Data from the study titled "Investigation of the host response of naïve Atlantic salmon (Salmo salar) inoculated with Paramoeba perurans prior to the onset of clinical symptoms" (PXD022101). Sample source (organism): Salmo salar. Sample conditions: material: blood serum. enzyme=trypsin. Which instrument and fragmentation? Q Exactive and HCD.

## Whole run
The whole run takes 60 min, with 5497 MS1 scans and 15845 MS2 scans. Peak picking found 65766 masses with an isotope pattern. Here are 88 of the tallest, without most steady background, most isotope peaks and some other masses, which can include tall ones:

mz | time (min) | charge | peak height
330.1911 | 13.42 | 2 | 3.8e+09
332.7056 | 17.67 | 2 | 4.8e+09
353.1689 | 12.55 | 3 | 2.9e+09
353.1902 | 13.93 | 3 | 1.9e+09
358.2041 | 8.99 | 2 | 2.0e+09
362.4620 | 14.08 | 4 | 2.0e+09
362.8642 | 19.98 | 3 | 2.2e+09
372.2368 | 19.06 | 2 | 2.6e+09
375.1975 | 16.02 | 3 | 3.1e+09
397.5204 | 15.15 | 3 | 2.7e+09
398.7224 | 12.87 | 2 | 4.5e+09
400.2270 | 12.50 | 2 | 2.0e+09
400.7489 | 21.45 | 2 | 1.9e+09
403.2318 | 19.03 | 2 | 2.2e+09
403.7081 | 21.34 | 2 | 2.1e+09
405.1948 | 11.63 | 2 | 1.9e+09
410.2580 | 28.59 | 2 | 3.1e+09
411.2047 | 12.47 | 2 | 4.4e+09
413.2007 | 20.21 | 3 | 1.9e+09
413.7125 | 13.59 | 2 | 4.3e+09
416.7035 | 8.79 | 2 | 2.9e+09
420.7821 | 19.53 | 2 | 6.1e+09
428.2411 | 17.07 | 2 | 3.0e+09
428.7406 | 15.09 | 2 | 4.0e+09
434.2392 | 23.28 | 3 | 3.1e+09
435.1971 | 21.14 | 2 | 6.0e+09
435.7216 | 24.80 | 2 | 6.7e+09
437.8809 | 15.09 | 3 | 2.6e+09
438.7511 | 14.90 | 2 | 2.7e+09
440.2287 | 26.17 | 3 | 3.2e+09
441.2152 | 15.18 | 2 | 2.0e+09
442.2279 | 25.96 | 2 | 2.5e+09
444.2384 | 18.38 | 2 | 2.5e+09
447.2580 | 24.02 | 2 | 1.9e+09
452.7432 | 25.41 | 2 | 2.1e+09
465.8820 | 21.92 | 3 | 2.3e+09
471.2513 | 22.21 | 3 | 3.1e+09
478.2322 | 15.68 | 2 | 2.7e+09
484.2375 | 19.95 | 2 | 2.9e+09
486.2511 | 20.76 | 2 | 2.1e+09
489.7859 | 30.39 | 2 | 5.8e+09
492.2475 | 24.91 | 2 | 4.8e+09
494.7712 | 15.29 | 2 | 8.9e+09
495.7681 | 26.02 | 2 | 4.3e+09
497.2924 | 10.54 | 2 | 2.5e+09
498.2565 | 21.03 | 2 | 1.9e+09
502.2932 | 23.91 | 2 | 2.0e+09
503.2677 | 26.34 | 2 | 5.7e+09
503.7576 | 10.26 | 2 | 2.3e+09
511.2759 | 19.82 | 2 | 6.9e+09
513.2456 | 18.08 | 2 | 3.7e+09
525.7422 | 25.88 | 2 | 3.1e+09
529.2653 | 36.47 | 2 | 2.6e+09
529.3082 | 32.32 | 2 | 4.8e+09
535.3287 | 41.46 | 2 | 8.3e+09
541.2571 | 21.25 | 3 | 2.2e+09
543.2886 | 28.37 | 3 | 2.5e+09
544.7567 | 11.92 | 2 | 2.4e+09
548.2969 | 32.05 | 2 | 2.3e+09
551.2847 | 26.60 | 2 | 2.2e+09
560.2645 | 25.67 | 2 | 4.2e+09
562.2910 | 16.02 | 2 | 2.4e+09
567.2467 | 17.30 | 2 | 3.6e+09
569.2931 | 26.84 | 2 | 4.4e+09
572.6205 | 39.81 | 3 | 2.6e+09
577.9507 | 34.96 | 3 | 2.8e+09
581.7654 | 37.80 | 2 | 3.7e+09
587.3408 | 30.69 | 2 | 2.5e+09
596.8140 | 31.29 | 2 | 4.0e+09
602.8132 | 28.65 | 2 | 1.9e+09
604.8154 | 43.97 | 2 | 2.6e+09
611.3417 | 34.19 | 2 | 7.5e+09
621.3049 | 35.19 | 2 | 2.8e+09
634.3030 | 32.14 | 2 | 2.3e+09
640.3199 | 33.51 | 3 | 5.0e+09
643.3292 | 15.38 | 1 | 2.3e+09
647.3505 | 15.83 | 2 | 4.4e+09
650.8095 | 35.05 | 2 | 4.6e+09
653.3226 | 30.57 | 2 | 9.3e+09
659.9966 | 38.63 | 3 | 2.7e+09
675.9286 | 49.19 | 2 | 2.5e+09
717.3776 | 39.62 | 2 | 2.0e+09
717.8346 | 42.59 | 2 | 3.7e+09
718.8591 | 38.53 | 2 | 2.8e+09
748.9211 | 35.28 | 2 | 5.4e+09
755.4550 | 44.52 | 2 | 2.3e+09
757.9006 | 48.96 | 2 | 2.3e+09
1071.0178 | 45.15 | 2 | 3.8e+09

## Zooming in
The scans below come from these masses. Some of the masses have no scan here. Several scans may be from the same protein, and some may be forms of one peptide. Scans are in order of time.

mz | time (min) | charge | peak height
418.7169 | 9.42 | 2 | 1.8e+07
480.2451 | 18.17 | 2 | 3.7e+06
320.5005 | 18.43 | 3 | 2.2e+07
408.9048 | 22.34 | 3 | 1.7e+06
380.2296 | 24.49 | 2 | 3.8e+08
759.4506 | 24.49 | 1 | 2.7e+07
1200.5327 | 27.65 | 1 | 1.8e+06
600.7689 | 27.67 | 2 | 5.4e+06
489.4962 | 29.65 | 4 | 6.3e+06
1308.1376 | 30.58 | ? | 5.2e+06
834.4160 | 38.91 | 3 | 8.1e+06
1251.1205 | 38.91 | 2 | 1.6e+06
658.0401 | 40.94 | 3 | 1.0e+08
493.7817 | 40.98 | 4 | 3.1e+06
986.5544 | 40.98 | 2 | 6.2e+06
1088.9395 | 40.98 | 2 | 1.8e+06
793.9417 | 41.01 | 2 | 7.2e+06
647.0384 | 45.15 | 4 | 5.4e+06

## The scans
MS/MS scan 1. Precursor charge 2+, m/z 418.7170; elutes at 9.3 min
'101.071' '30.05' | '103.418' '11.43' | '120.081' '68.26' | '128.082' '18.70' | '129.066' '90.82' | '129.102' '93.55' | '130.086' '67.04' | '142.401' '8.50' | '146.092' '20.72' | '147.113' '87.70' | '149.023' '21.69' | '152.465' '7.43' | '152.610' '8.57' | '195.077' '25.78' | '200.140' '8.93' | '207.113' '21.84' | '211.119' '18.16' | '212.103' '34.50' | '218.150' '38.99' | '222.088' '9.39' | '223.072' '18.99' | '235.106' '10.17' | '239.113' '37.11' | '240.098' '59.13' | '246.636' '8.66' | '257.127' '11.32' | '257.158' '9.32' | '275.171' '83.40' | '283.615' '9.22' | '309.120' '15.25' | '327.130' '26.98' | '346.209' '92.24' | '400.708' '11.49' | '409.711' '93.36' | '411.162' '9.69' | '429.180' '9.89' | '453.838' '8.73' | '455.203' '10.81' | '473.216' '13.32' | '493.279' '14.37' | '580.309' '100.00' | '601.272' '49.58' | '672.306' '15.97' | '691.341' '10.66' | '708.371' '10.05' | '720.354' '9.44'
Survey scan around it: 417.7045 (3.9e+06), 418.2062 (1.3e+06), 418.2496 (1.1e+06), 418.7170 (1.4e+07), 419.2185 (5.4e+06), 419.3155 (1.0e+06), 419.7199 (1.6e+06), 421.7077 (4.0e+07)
Labelled peaks:
  147.113 y1
  218.150 y2
  275.171 y3
  346.209 y4
  493.279 y5
  580.309 y6
  708.371 y7
  257.127 b2
  129.102 y1-H2O
  130.086 y1-NH3
  200.140 y2-H2O
  691.341 y7-NH3
  239.113 b2-H2O
  240.098 b2-NH3
  327.130 b3-NH3
  473.216 b4-H2O
  601.272 b6-H2O
  672.306 b7-H2O
  101.071 a1
  409.711 p-H2O++
  129.066 AG internal
  120.081 imm F
Potential peptides: {"QQSFAGAK": "confident"}
From: Plasma protease C1 inhibitor (LOC106602690, A0A1S3RGH0)

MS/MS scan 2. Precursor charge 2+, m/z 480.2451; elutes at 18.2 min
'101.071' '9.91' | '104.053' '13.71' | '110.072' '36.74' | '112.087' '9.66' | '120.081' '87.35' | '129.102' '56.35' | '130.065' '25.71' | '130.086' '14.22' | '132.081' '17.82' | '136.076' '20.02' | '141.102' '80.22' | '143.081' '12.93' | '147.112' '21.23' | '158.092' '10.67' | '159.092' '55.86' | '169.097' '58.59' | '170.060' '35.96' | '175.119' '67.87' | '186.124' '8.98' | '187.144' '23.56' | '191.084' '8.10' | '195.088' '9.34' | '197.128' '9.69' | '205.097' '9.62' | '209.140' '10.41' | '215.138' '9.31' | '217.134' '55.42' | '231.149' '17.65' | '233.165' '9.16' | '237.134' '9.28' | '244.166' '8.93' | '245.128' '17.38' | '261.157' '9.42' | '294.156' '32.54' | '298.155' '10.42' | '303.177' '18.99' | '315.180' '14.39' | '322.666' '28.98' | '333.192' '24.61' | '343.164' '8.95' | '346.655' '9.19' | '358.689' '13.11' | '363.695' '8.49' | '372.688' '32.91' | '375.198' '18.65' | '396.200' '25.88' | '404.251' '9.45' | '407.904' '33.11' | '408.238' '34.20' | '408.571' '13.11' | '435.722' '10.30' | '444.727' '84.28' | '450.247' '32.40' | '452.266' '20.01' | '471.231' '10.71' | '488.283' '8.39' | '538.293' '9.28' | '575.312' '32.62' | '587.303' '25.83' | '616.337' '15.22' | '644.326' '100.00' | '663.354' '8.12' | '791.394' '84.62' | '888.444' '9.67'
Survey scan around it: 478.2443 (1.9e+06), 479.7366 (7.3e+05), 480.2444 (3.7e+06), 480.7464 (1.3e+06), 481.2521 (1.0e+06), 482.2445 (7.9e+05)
Labelled peaks:
  175.119 y1
  303.177 y2
  450.247 y3
  587.303 y4
  294.156 y4++
  644.326 y5
  322.666 y5++
  791.394 y6
  396.200 y6++
  888.444 y7
  444.727 y7++
  169.097 b2
  158.092 y1-NH3
  298.155 b3-H2O
  141.102 a2
  195.088 GH internal
  205.097 FG internal
  217.134 PF-CO internal
  245.128 PF internal
  101.071 imm Q
  110.072 imm H
  112.087 imm R-NH3
  120.081 imm F
Potential peptides: {"APFGHFQR": "confident"}
From: CD59 glycoprotein (ly97.3, A0A1S3QTX5)

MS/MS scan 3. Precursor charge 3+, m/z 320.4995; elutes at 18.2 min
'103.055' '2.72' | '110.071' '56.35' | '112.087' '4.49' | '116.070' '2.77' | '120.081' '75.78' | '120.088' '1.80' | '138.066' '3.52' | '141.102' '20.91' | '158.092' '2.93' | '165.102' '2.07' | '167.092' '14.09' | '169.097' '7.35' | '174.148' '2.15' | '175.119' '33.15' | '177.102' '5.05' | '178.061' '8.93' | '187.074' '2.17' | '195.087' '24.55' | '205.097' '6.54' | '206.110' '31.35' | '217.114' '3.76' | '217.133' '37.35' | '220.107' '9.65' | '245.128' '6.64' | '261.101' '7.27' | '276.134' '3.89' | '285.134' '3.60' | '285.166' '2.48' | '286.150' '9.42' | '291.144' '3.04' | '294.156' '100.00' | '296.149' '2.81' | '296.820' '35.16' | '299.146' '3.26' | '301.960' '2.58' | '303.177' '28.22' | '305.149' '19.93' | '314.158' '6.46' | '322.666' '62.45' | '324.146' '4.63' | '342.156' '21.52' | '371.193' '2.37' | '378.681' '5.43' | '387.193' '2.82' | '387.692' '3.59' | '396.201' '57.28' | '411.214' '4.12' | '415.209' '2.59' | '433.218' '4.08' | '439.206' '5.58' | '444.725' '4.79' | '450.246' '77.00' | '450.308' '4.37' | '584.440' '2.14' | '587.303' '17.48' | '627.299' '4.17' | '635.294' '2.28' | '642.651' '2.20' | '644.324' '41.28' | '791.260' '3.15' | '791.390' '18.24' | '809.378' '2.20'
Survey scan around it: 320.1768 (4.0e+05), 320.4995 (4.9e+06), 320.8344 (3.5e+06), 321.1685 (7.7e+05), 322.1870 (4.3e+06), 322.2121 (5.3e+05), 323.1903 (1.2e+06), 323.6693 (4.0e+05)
Same neutral mass as scan 2, in a different charge state and at about the same time. The peaks in common include that scan's y3, y4, y4++, y5, y5++, y6, y6++ and y7++.
Labelled peaks:
  175.119 y1
  303.177 y2
  450.246 y3
  587.303 y4
  294.156 y4++
  644.324 y5
  322.666 y5++
  791.390 y6
  396.201 y6++
  444.725 y7++
  296.820 y7+++
  169.097 b2
  158.092 y1-NH3
  285.166 y2-H2O
  286.150 y2-NH3
  433.218 y3-NH3
  217.114 y3-NH3++
  627.299 y5-NH3
  141.102 a2
  167.092 GH-CO internal
  177.102 FG-CO internal
  195.087 GH internal
  205.097 FG internal
  217.133 PF-CO internal
  245.128 PF internal
  276.134 FQ internal
  285.134 HF internal
  342.156 FGH internal
  439.206 PFGH internal
  110.071 imm H
  112.087 imm R-NH3
  120.081 imm F
Potential peptides: {"APFGHFQR": "confident"}
From: CD59 glycoprotein (ly97.3, A0A1S3QTX5)

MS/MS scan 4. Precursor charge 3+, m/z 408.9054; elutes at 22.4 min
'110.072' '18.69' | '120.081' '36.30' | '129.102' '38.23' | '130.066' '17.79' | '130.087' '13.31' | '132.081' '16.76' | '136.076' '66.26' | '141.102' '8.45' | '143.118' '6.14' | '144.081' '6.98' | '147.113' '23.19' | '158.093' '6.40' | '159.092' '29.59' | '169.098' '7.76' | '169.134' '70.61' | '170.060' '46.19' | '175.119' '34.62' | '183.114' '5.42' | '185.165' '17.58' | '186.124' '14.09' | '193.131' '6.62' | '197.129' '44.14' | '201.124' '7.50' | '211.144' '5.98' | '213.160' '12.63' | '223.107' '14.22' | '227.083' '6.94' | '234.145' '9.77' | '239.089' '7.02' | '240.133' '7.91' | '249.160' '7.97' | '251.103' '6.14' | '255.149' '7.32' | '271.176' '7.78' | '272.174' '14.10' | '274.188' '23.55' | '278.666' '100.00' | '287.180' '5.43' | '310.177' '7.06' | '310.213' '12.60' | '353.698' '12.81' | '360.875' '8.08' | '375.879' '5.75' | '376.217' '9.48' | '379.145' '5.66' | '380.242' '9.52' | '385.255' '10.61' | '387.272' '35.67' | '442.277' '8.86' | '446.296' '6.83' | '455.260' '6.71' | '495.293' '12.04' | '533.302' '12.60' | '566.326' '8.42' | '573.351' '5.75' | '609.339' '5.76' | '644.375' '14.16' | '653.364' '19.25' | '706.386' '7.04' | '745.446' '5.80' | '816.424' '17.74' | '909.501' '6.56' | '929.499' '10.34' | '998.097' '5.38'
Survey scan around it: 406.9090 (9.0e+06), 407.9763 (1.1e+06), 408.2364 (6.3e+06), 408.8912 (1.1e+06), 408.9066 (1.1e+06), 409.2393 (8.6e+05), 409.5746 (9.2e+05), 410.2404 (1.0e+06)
Labelled peaks:
  147.113 y1
  310.177 y2
  495.293 y3
  566.326 y4
  653.364 y5
  816.424 y6
  929.499 y7
  375.879 y9+++
  197.129 b2
  129.102 y1-H2O
  130.087 y1-NH3
  169.134 a2
  310.213 PVL internal
  136.076 imm Y
Potential peptides: {"VPVLYSAK[Carbamidomethyl]YK": "fairly confident"}
From: Plasma protease C1 inhibitor (LOC106602690, A0A1S3RGH0)

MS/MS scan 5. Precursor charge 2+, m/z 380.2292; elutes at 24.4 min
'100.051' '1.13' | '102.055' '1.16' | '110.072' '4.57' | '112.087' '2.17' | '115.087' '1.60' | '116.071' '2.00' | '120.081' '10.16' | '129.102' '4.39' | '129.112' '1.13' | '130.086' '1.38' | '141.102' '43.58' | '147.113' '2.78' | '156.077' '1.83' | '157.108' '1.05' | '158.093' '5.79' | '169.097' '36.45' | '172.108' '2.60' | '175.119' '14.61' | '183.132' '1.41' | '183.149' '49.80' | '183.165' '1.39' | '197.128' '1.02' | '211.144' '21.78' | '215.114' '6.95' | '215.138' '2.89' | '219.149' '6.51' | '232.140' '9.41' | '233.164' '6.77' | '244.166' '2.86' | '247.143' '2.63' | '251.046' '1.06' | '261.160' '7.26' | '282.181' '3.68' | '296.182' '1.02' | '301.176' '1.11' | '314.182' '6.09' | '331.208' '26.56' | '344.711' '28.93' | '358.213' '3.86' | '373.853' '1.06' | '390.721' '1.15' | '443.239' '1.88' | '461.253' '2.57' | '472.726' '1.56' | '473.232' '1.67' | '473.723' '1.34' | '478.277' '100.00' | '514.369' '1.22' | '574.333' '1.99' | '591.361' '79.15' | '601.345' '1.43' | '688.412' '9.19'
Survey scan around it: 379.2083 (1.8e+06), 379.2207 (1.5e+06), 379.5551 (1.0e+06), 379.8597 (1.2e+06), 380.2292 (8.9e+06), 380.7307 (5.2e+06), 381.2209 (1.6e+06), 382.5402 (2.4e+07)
Labelled peaks:
  175.119 y1
  232.140 y2
  331.208 y3
  478.277 y4
  591.361 y5
  296.182 y5++
  688.412 y6
  344.711 y6++
  169.097 b2
  282.181 b3
  157.108 y1-H2O
  158.093 y1-NH3
  215.114 y2-NH3
  314.182 y3-NH3
  461.253 y4-NH3
  574.333 y5-NH3
  141.102 a2
  183.149 PL-CO internal
  211.144 PL internal
  219.149 FV-CO internal
  233.164 LF-CO internal
  247.143 FV internal
  261.160 LF internal
  358.213 PLF internal
  112.087 imm R-NH3
  120.081 imm F
  129.112 imm R
Potential peptides: {"APLFVGR": "confident"}
From: Plasma protease C1 inhibitor (LOC106602690, A0A1S3RGH0)

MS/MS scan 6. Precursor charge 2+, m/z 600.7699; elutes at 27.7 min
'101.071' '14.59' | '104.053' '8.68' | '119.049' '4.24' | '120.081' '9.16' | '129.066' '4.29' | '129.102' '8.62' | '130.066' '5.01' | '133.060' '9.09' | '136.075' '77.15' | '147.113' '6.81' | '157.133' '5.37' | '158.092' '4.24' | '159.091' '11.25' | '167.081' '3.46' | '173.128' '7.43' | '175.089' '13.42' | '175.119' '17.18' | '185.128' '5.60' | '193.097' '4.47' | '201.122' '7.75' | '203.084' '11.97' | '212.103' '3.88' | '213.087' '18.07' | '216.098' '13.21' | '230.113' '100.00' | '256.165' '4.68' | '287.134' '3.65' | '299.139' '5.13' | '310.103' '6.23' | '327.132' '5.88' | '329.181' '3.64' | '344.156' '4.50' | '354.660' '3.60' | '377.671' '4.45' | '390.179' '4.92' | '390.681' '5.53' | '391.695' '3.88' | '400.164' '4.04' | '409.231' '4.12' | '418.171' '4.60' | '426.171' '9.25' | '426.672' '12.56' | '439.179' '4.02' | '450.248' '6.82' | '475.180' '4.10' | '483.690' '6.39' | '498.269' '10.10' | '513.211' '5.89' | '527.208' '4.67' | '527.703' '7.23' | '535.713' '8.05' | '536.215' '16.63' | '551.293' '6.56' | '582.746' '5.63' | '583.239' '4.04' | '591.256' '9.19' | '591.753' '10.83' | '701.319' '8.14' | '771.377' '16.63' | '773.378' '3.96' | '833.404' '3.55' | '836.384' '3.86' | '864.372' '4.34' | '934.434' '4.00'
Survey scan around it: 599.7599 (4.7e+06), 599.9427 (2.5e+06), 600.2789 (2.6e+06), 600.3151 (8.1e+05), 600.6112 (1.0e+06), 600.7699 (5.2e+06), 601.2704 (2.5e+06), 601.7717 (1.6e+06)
Labelled peaks:
  133.060 y1
  230.113 y2
  344.156 y3
  203.084 b2
  418.171 b4
  212.103 y2-H2O
  213.087 y2-NH3
  327.132 y3-NH3
  400.164 b4-H2O
  175.089 a2
  390.179 a4
  216.098 SQ internal
  287.134 ASQ internal
  329.181 SQI internal
  101.071 imm Q
  104.053 imm M
  136.075 imm Y
Potential peptides: {"MASQIYYNPN": "confident"}
From: Plasma protease C1 inhibitor (LOC106602690, A0A1S3RGH0)

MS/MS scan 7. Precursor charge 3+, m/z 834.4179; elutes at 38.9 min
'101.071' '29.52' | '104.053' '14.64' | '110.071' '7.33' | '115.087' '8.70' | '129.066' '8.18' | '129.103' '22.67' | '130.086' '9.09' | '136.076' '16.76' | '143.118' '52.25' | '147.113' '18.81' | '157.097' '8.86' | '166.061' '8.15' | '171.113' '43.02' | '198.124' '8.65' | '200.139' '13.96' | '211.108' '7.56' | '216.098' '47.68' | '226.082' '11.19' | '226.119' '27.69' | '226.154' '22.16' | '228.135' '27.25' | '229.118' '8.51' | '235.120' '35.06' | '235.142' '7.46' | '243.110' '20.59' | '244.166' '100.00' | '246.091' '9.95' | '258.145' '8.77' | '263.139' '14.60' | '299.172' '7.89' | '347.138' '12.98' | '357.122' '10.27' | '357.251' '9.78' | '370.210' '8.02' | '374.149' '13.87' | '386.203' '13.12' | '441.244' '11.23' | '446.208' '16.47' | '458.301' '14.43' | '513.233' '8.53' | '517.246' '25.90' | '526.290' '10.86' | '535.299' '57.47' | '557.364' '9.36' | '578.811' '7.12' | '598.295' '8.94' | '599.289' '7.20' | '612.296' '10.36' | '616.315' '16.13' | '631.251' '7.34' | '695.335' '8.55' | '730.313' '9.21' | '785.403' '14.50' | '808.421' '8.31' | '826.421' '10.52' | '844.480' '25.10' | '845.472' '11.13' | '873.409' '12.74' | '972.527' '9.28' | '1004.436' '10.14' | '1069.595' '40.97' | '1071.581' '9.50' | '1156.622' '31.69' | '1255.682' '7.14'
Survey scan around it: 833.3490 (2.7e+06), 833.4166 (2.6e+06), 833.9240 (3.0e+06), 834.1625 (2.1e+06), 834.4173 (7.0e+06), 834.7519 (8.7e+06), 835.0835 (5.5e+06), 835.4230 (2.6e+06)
Labelled peaks:
  147.113 y1
  244.166 y2
  357.251 y3
  458.301 y4
  557.364 y5
  844.480 y8
  972.527 y9
  1069.595 y10
  535.299 y10++
  1156.622 y11
  578.811 y11++
  1255.682 y12
  171.113 b2
  258.145 b3
  386.203 b4
  517.246 b5
  616.315 b6
  873.409 b8
  1004.436 b9
  129.103 y1-H2O
  130.086 y1-NH3
  226.154 y2-H2O
  526.290 y10-H2O++
  598.295 b6-H2O
  599.289 b6-NH3
  143.118 a2
  198.124 PQ-CO internal
  200.139 QV-CO internal
  211.108 VE-H2O internal
  216.098 SQ internal
  226.119 PQ internal
  228.135 QV internal
  229.118 VE internal
  243.110 NQ internal
  246.091 MN internal
  347.138 SQM internal
  374.149 QMN internal
  446.208 VSQM internal
  513.233 PQGTE internal
  612.296 PQGTEV internal
  101.071 imm Q
  104.053 imm M
Potential peptides: {"AVSQMVEQMNQVSPQGTEVTLPK": "confident"}
From: Plasma protease C1 inhibitor (LOC106602690, A0A1S3RGH0)

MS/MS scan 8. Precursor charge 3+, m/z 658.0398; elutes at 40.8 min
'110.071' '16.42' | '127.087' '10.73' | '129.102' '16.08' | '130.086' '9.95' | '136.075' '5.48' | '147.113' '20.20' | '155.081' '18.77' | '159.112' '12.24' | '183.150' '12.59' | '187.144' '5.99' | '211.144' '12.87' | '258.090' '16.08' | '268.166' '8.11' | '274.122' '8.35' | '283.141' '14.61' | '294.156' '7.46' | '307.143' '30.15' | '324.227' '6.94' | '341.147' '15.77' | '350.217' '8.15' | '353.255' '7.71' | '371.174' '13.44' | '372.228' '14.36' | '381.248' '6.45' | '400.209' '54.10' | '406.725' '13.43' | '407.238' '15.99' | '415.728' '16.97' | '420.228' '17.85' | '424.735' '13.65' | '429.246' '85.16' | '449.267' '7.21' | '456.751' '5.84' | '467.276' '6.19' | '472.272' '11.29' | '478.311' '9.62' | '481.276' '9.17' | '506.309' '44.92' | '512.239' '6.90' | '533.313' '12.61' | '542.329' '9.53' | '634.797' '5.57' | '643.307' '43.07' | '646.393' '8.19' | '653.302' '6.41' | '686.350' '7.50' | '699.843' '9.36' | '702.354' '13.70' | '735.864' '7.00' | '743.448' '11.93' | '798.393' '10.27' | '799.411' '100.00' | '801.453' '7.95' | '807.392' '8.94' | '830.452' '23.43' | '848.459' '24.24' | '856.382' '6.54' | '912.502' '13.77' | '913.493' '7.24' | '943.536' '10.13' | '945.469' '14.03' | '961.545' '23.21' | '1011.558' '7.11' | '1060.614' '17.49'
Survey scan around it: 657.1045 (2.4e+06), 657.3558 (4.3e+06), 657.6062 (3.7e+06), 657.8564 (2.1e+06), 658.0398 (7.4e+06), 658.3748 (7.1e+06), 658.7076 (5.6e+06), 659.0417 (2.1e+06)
Labelled peaks:
  147.113 y1
  429.246 y4
  542.329 y5
  702.354 y6
  799.411 y7
  400.209 y7++
  912.502 y8
  456.751 y8++
  1011.558 y9
  350.217 b3
  407.238 b4
  506.309 b5
  848.459 b9
  424.735 b9++
  961.545 b10
  481.276 b10++
  1060.614 b11
  913.493 b18++
  129.102 y1-H2O
  130.086 y1-NH3
  830.452 b9-H2O
  415.728 b9-H2O++
  943.536 b10-H2O
  472.272 b10-H2O++
  478.311 a5
  127.087 PG-CO internal
  155.081 PG internal
  183.150 IP-CO internal
  211.144 IP internal
  258.090 PC[Carbamidomethyl] internal
  268.166 LPG internal
  274.122 C[Carbamidomethyl]L internal
  283.141 PGQ internal
  294.156 HGV internal
  371.174 IPC[Carbamidomethyl] internal
  653.302 PC[Carbamidomethyl]LPGQ internal
  110.071 imm H
Potential peptides: {"VLHGVPGSTLVIPC[Carbamidomethyl]LPGQK": "confident"}
From: Plasma protease C1 inhibitor (LOC106602690, A0A1S3RGH0)

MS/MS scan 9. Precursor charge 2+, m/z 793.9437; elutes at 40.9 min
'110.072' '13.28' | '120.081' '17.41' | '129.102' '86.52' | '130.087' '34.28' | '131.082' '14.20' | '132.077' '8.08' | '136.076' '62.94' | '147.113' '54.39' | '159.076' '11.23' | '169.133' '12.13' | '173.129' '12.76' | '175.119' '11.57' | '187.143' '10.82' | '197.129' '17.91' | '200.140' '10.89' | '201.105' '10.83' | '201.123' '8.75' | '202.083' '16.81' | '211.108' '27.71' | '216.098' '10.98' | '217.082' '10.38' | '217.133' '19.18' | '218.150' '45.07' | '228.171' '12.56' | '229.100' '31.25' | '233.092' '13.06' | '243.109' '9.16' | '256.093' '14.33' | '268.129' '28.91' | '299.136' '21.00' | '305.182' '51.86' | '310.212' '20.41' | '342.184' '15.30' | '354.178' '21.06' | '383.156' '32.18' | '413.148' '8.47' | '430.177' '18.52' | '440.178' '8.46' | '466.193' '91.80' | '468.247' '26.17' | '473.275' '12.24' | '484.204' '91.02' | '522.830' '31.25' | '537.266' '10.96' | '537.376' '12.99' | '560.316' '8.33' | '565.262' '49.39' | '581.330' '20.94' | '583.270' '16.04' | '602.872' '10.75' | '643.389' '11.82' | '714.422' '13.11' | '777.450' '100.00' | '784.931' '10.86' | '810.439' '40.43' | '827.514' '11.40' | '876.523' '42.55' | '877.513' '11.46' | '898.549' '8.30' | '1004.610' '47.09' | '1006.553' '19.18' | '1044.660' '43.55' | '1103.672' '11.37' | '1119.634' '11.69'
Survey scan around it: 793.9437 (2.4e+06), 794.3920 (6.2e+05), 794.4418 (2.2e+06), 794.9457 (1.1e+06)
Labelled peaks:
  147.113 y1
  218.150 y2
  305.182 y3
  468.247 y4
  581.330 y5
  777.450 y7
  876.523 y8
  1004.610 y9
  1103.672 y10
  602.872 y11++
  211.108 b2
  268.129 b3
  383.156 b4
  484.204 b5
  583.270 b6
  810.439 b8
  1006.553 b10
  1119.634 b11
  560.316 b11++
  129.102 y1-H2O
  130.087 y1-NH3
  200.140 y2-H2O
  201.123 y2-NH3
  466.193 b5-H2O
  565.262 b6-H2O
  784.931 p-H2O++
  131.082 SA-CO internal
  159.076 SA internal
  169.133 VP-CO internal
  197.129 VP internal
  217.082 DT internal
  228.171 VK internal
  310.212 PVL internal
  473.275 PVLY internal
  136.076 imm Y
Potential peptides: {"LN[Ammonia-loss]GDTVKVPVLYSAK": "leaning"}
From: Plasma protease C1 inhibitor (LOC106602690, A0A1S3RGH0), if the peptide is right

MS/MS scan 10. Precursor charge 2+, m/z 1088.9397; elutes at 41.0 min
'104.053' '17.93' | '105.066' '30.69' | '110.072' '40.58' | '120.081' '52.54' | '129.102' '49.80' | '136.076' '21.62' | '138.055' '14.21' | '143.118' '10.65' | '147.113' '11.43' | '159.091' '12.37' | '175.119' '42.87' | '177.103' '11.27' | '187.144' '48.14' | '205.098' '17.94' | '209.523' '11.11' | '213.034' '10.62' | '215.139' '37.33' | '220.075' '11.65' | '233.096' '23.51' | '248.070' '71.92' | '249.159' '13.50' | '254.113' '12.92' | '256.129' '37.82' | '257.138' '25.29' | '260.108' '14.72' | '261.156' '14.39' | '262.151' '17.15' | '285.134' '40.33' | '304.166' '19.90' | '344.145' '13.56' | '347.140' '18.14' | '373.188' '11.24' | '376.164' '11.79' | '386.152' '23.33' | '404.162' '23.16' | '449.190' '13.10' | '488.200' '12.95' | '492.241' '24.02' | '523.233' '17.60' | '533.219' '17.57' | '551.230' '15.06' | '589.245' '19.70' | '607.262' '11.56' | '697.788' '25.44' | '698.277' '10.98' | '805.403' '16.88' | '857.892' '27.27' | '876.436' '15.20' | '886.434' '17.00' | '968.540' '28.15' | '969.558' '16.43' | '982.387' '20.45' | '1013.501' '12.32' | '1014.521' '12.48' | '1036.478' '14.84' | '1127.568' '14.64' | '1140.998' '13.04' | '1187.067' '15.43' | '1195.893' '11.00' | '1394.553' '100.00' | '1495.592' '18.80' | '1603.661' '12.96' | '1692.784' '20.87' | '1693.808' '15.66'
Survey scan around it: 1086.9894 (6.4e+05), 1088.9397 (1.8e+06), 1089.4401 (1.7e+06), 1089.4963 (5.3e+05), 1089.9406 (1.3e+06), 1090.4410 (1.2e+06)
Labelled peaks:
  175.119 y1
  262.151 y2
  492.241 y4
  607.262 y5
  982.387 y8
  1394.553 y11
  697.788 y11++
  1495.592 y12
  248.070 b2
  347.140 b3
  404.162 b4
  551.230 b5
  386.152 b4-H2O
  533.219 b5-H2O
  220.075 a2
  376.164 a4
  523.233 a5
  304.166 VGF internal
  104.053 imm M
  120.081 imm F
  159.091 imm W
Potential peptides: {"SC[Carbamidomethyl]VGFMTPWESC[Carbamidomethyl]QDETSR": "confident"}
From: Plasma protease C1 inhibitor (LOC106602690, A0A1S3RGH0)

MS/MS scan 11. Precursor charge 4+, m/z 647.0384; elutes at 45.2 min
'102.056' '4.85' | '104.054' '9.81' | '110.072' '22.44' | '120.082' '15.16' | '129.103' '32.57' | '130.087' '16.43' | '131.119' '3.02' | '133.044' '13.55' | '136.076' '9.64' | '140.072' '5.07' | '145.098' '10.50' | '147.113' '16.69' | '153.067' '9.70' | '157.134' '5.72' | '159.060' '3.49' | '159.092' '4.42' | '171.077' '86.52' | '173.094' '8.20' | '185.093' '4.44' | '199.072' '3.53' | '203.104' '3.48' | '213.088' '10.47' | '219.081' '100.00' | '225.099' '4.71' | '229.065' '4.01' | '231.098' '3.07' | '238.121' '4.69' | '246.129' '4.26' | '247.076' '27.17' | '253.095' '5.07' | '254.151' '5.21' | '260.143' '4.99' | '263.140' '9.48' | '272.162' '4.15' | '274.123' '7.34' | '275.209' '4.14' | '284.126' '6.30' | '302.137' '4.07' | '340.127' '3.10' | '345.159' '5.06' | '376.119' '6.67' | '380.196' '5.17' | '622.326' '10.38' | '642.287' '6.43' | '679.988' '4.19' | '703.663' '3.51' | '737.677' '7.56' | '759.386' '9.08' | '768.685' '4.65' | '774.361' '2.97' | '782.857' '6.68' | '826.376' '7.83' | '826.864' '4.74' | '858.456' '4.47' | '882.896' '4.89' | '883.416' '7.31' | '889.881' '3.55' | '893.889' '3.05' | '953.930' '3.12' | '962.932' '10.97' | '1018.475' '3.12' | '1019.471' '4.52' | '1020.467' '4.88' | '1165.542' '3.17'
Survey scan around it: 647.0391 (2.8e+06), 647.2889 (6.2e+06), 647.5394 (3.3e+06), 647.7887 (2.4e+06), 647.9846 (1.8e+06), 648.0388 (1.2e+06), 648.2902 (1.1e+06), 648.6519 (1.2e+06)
Labelled peaks:
  147.113 y1
  275.209 y2
  622.326 y5
  759.386 y6
  380.196 y6++
  858.456 y7
  1018.475 y8
  1165.542 y9
  782.857 y12++
  826.376 y13++
  962.932 y15++
  642.287 y15+++
  1019.471 y16++
  679.988 y16+++
  703.663 y17+++
  247.076 b2
  376.119 b3
  129.103 y1-H2O
  130.087 y1-NH3
  953.930 y15-H2O++
  229.065 b2-H2O
  219.081 a2
  145.098 TA-CO internal
  173.094 TA internal
  203.104 ET-CO internal
  213.088 ET-H2O internal
  225.099 SH internal
  231.098 ET internal
  246.129 LC[Carbamidomethyl]-CO internal
  253.095 HD internal
  260.143 MK internal
  274.123 LC[Carbamidomethyl] internal
  284.126 ETA-H2O internal
  302.137 ETA internal
  340.127 SHD internal
  345.159 ALC[Carbamidomethyl] internal
  102.056 imm E
  104.054 imm M
  110.072 imm H
  120.082 imm F
  133.044 imm C(cam)
Potential peptides: {"DMETALC[Carbamidomethyl]LSHDFFC[Carbamidomethyl]VHSEMKK": "confident"}
From: Plasma protease C1 inhibitor (LOC106602690, A0A1S3RGH0)

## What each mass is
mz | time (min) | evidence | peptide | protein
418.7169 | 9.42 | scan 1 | QQSFAGAK | Plasma protease C1 inhibitor (A0A1S3RGH0)
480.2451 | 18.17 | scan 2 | APFGHFQR | ly97.3
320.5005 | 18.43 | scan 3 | APFGHFQR | ly97.3
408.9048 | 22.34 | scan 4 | VPVLYSAK[Carbamidomethyl]YK | Plasma protease C1 inhibitor (A0A1S3RGH0)
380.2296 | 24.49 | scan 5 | APLFVGR | Plasma protease C1 inhibitor (A0A1S3RGH0)
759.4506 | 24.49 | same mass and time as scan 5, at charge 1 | APLFVGR | Plasma protease C1 inhibitor (A0A1S3RGH0)
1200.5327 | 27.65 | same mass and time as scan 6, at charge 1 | MASQIYYNPN | Plasma protease C1 inhibitor (A0A1S3RGH0)
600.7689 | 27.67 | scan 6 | MASQIYYNPN | Plasma protease C1 inhibitor (A0A1S3RGH0)
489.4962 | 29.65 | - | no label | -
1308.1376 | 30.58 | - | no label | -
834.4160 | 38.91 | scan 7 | AVSQMVEQMNQVSPQGTEVTLPK | Plasma protease C1 inhibitor (A0A1S3RGH0)
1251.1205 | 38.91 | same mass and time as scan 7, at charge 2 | AVSQMVEQMNQVSPQGTEVTLPK | Plasma protease C1 inhibitor (A0A1S3RGH0)
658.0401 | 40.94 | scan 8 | VLHGVPGSTLVIPC[Carbamidomethyl]LPGQK | Plasma protease C1 inhibitor (A0A1S3RGH0)
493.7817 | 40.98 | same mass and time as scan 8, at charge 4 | VLHGVPGSTLVIPC[Carbamidomethyl]LPGQK | Plasma protease C1 inhibitor (A0A1S3RGH0)
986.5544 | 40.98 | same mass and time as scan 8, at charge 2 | VLHGVPGSTLVIPC[Carbamidomethyl]LPGQK | Plasma protease C1 inhibitor (A0A1S3RGH0)
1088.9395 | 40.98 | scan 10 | SC[Carbamidomethyl]VGFMTPWESC[Carbamidomethyl]QDETSR | Plasma protease C1 inhibitor (A0A1S3RGH0)
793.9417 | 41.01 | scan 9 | LN[Ammonia-loss]GDTVKVPVLYSAK (uncertain) | Plasma protease C1 inhibitor (A0A1S3RGH0), if the peptide is right
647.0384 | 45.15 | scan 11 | DMETALC[Carbamidomethyl]LSHDFFC[Carbamidomethyl]VHSEMKK | Plasma protease C1 inhibitor (A0A1S3RGH0)

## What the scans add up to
- Scans 1, 4, 5, 6, 7, 8, 10 and 11: 8 peptides of Plasma protease C1 inhibitor (LOC106602690, A0A1S3RGH0). These scans cover residues 24-50, 229-246, 301-321, 332-341, 434-443, 491-513 and 601-607 of its 611 residues. Scan 9 may belong here too.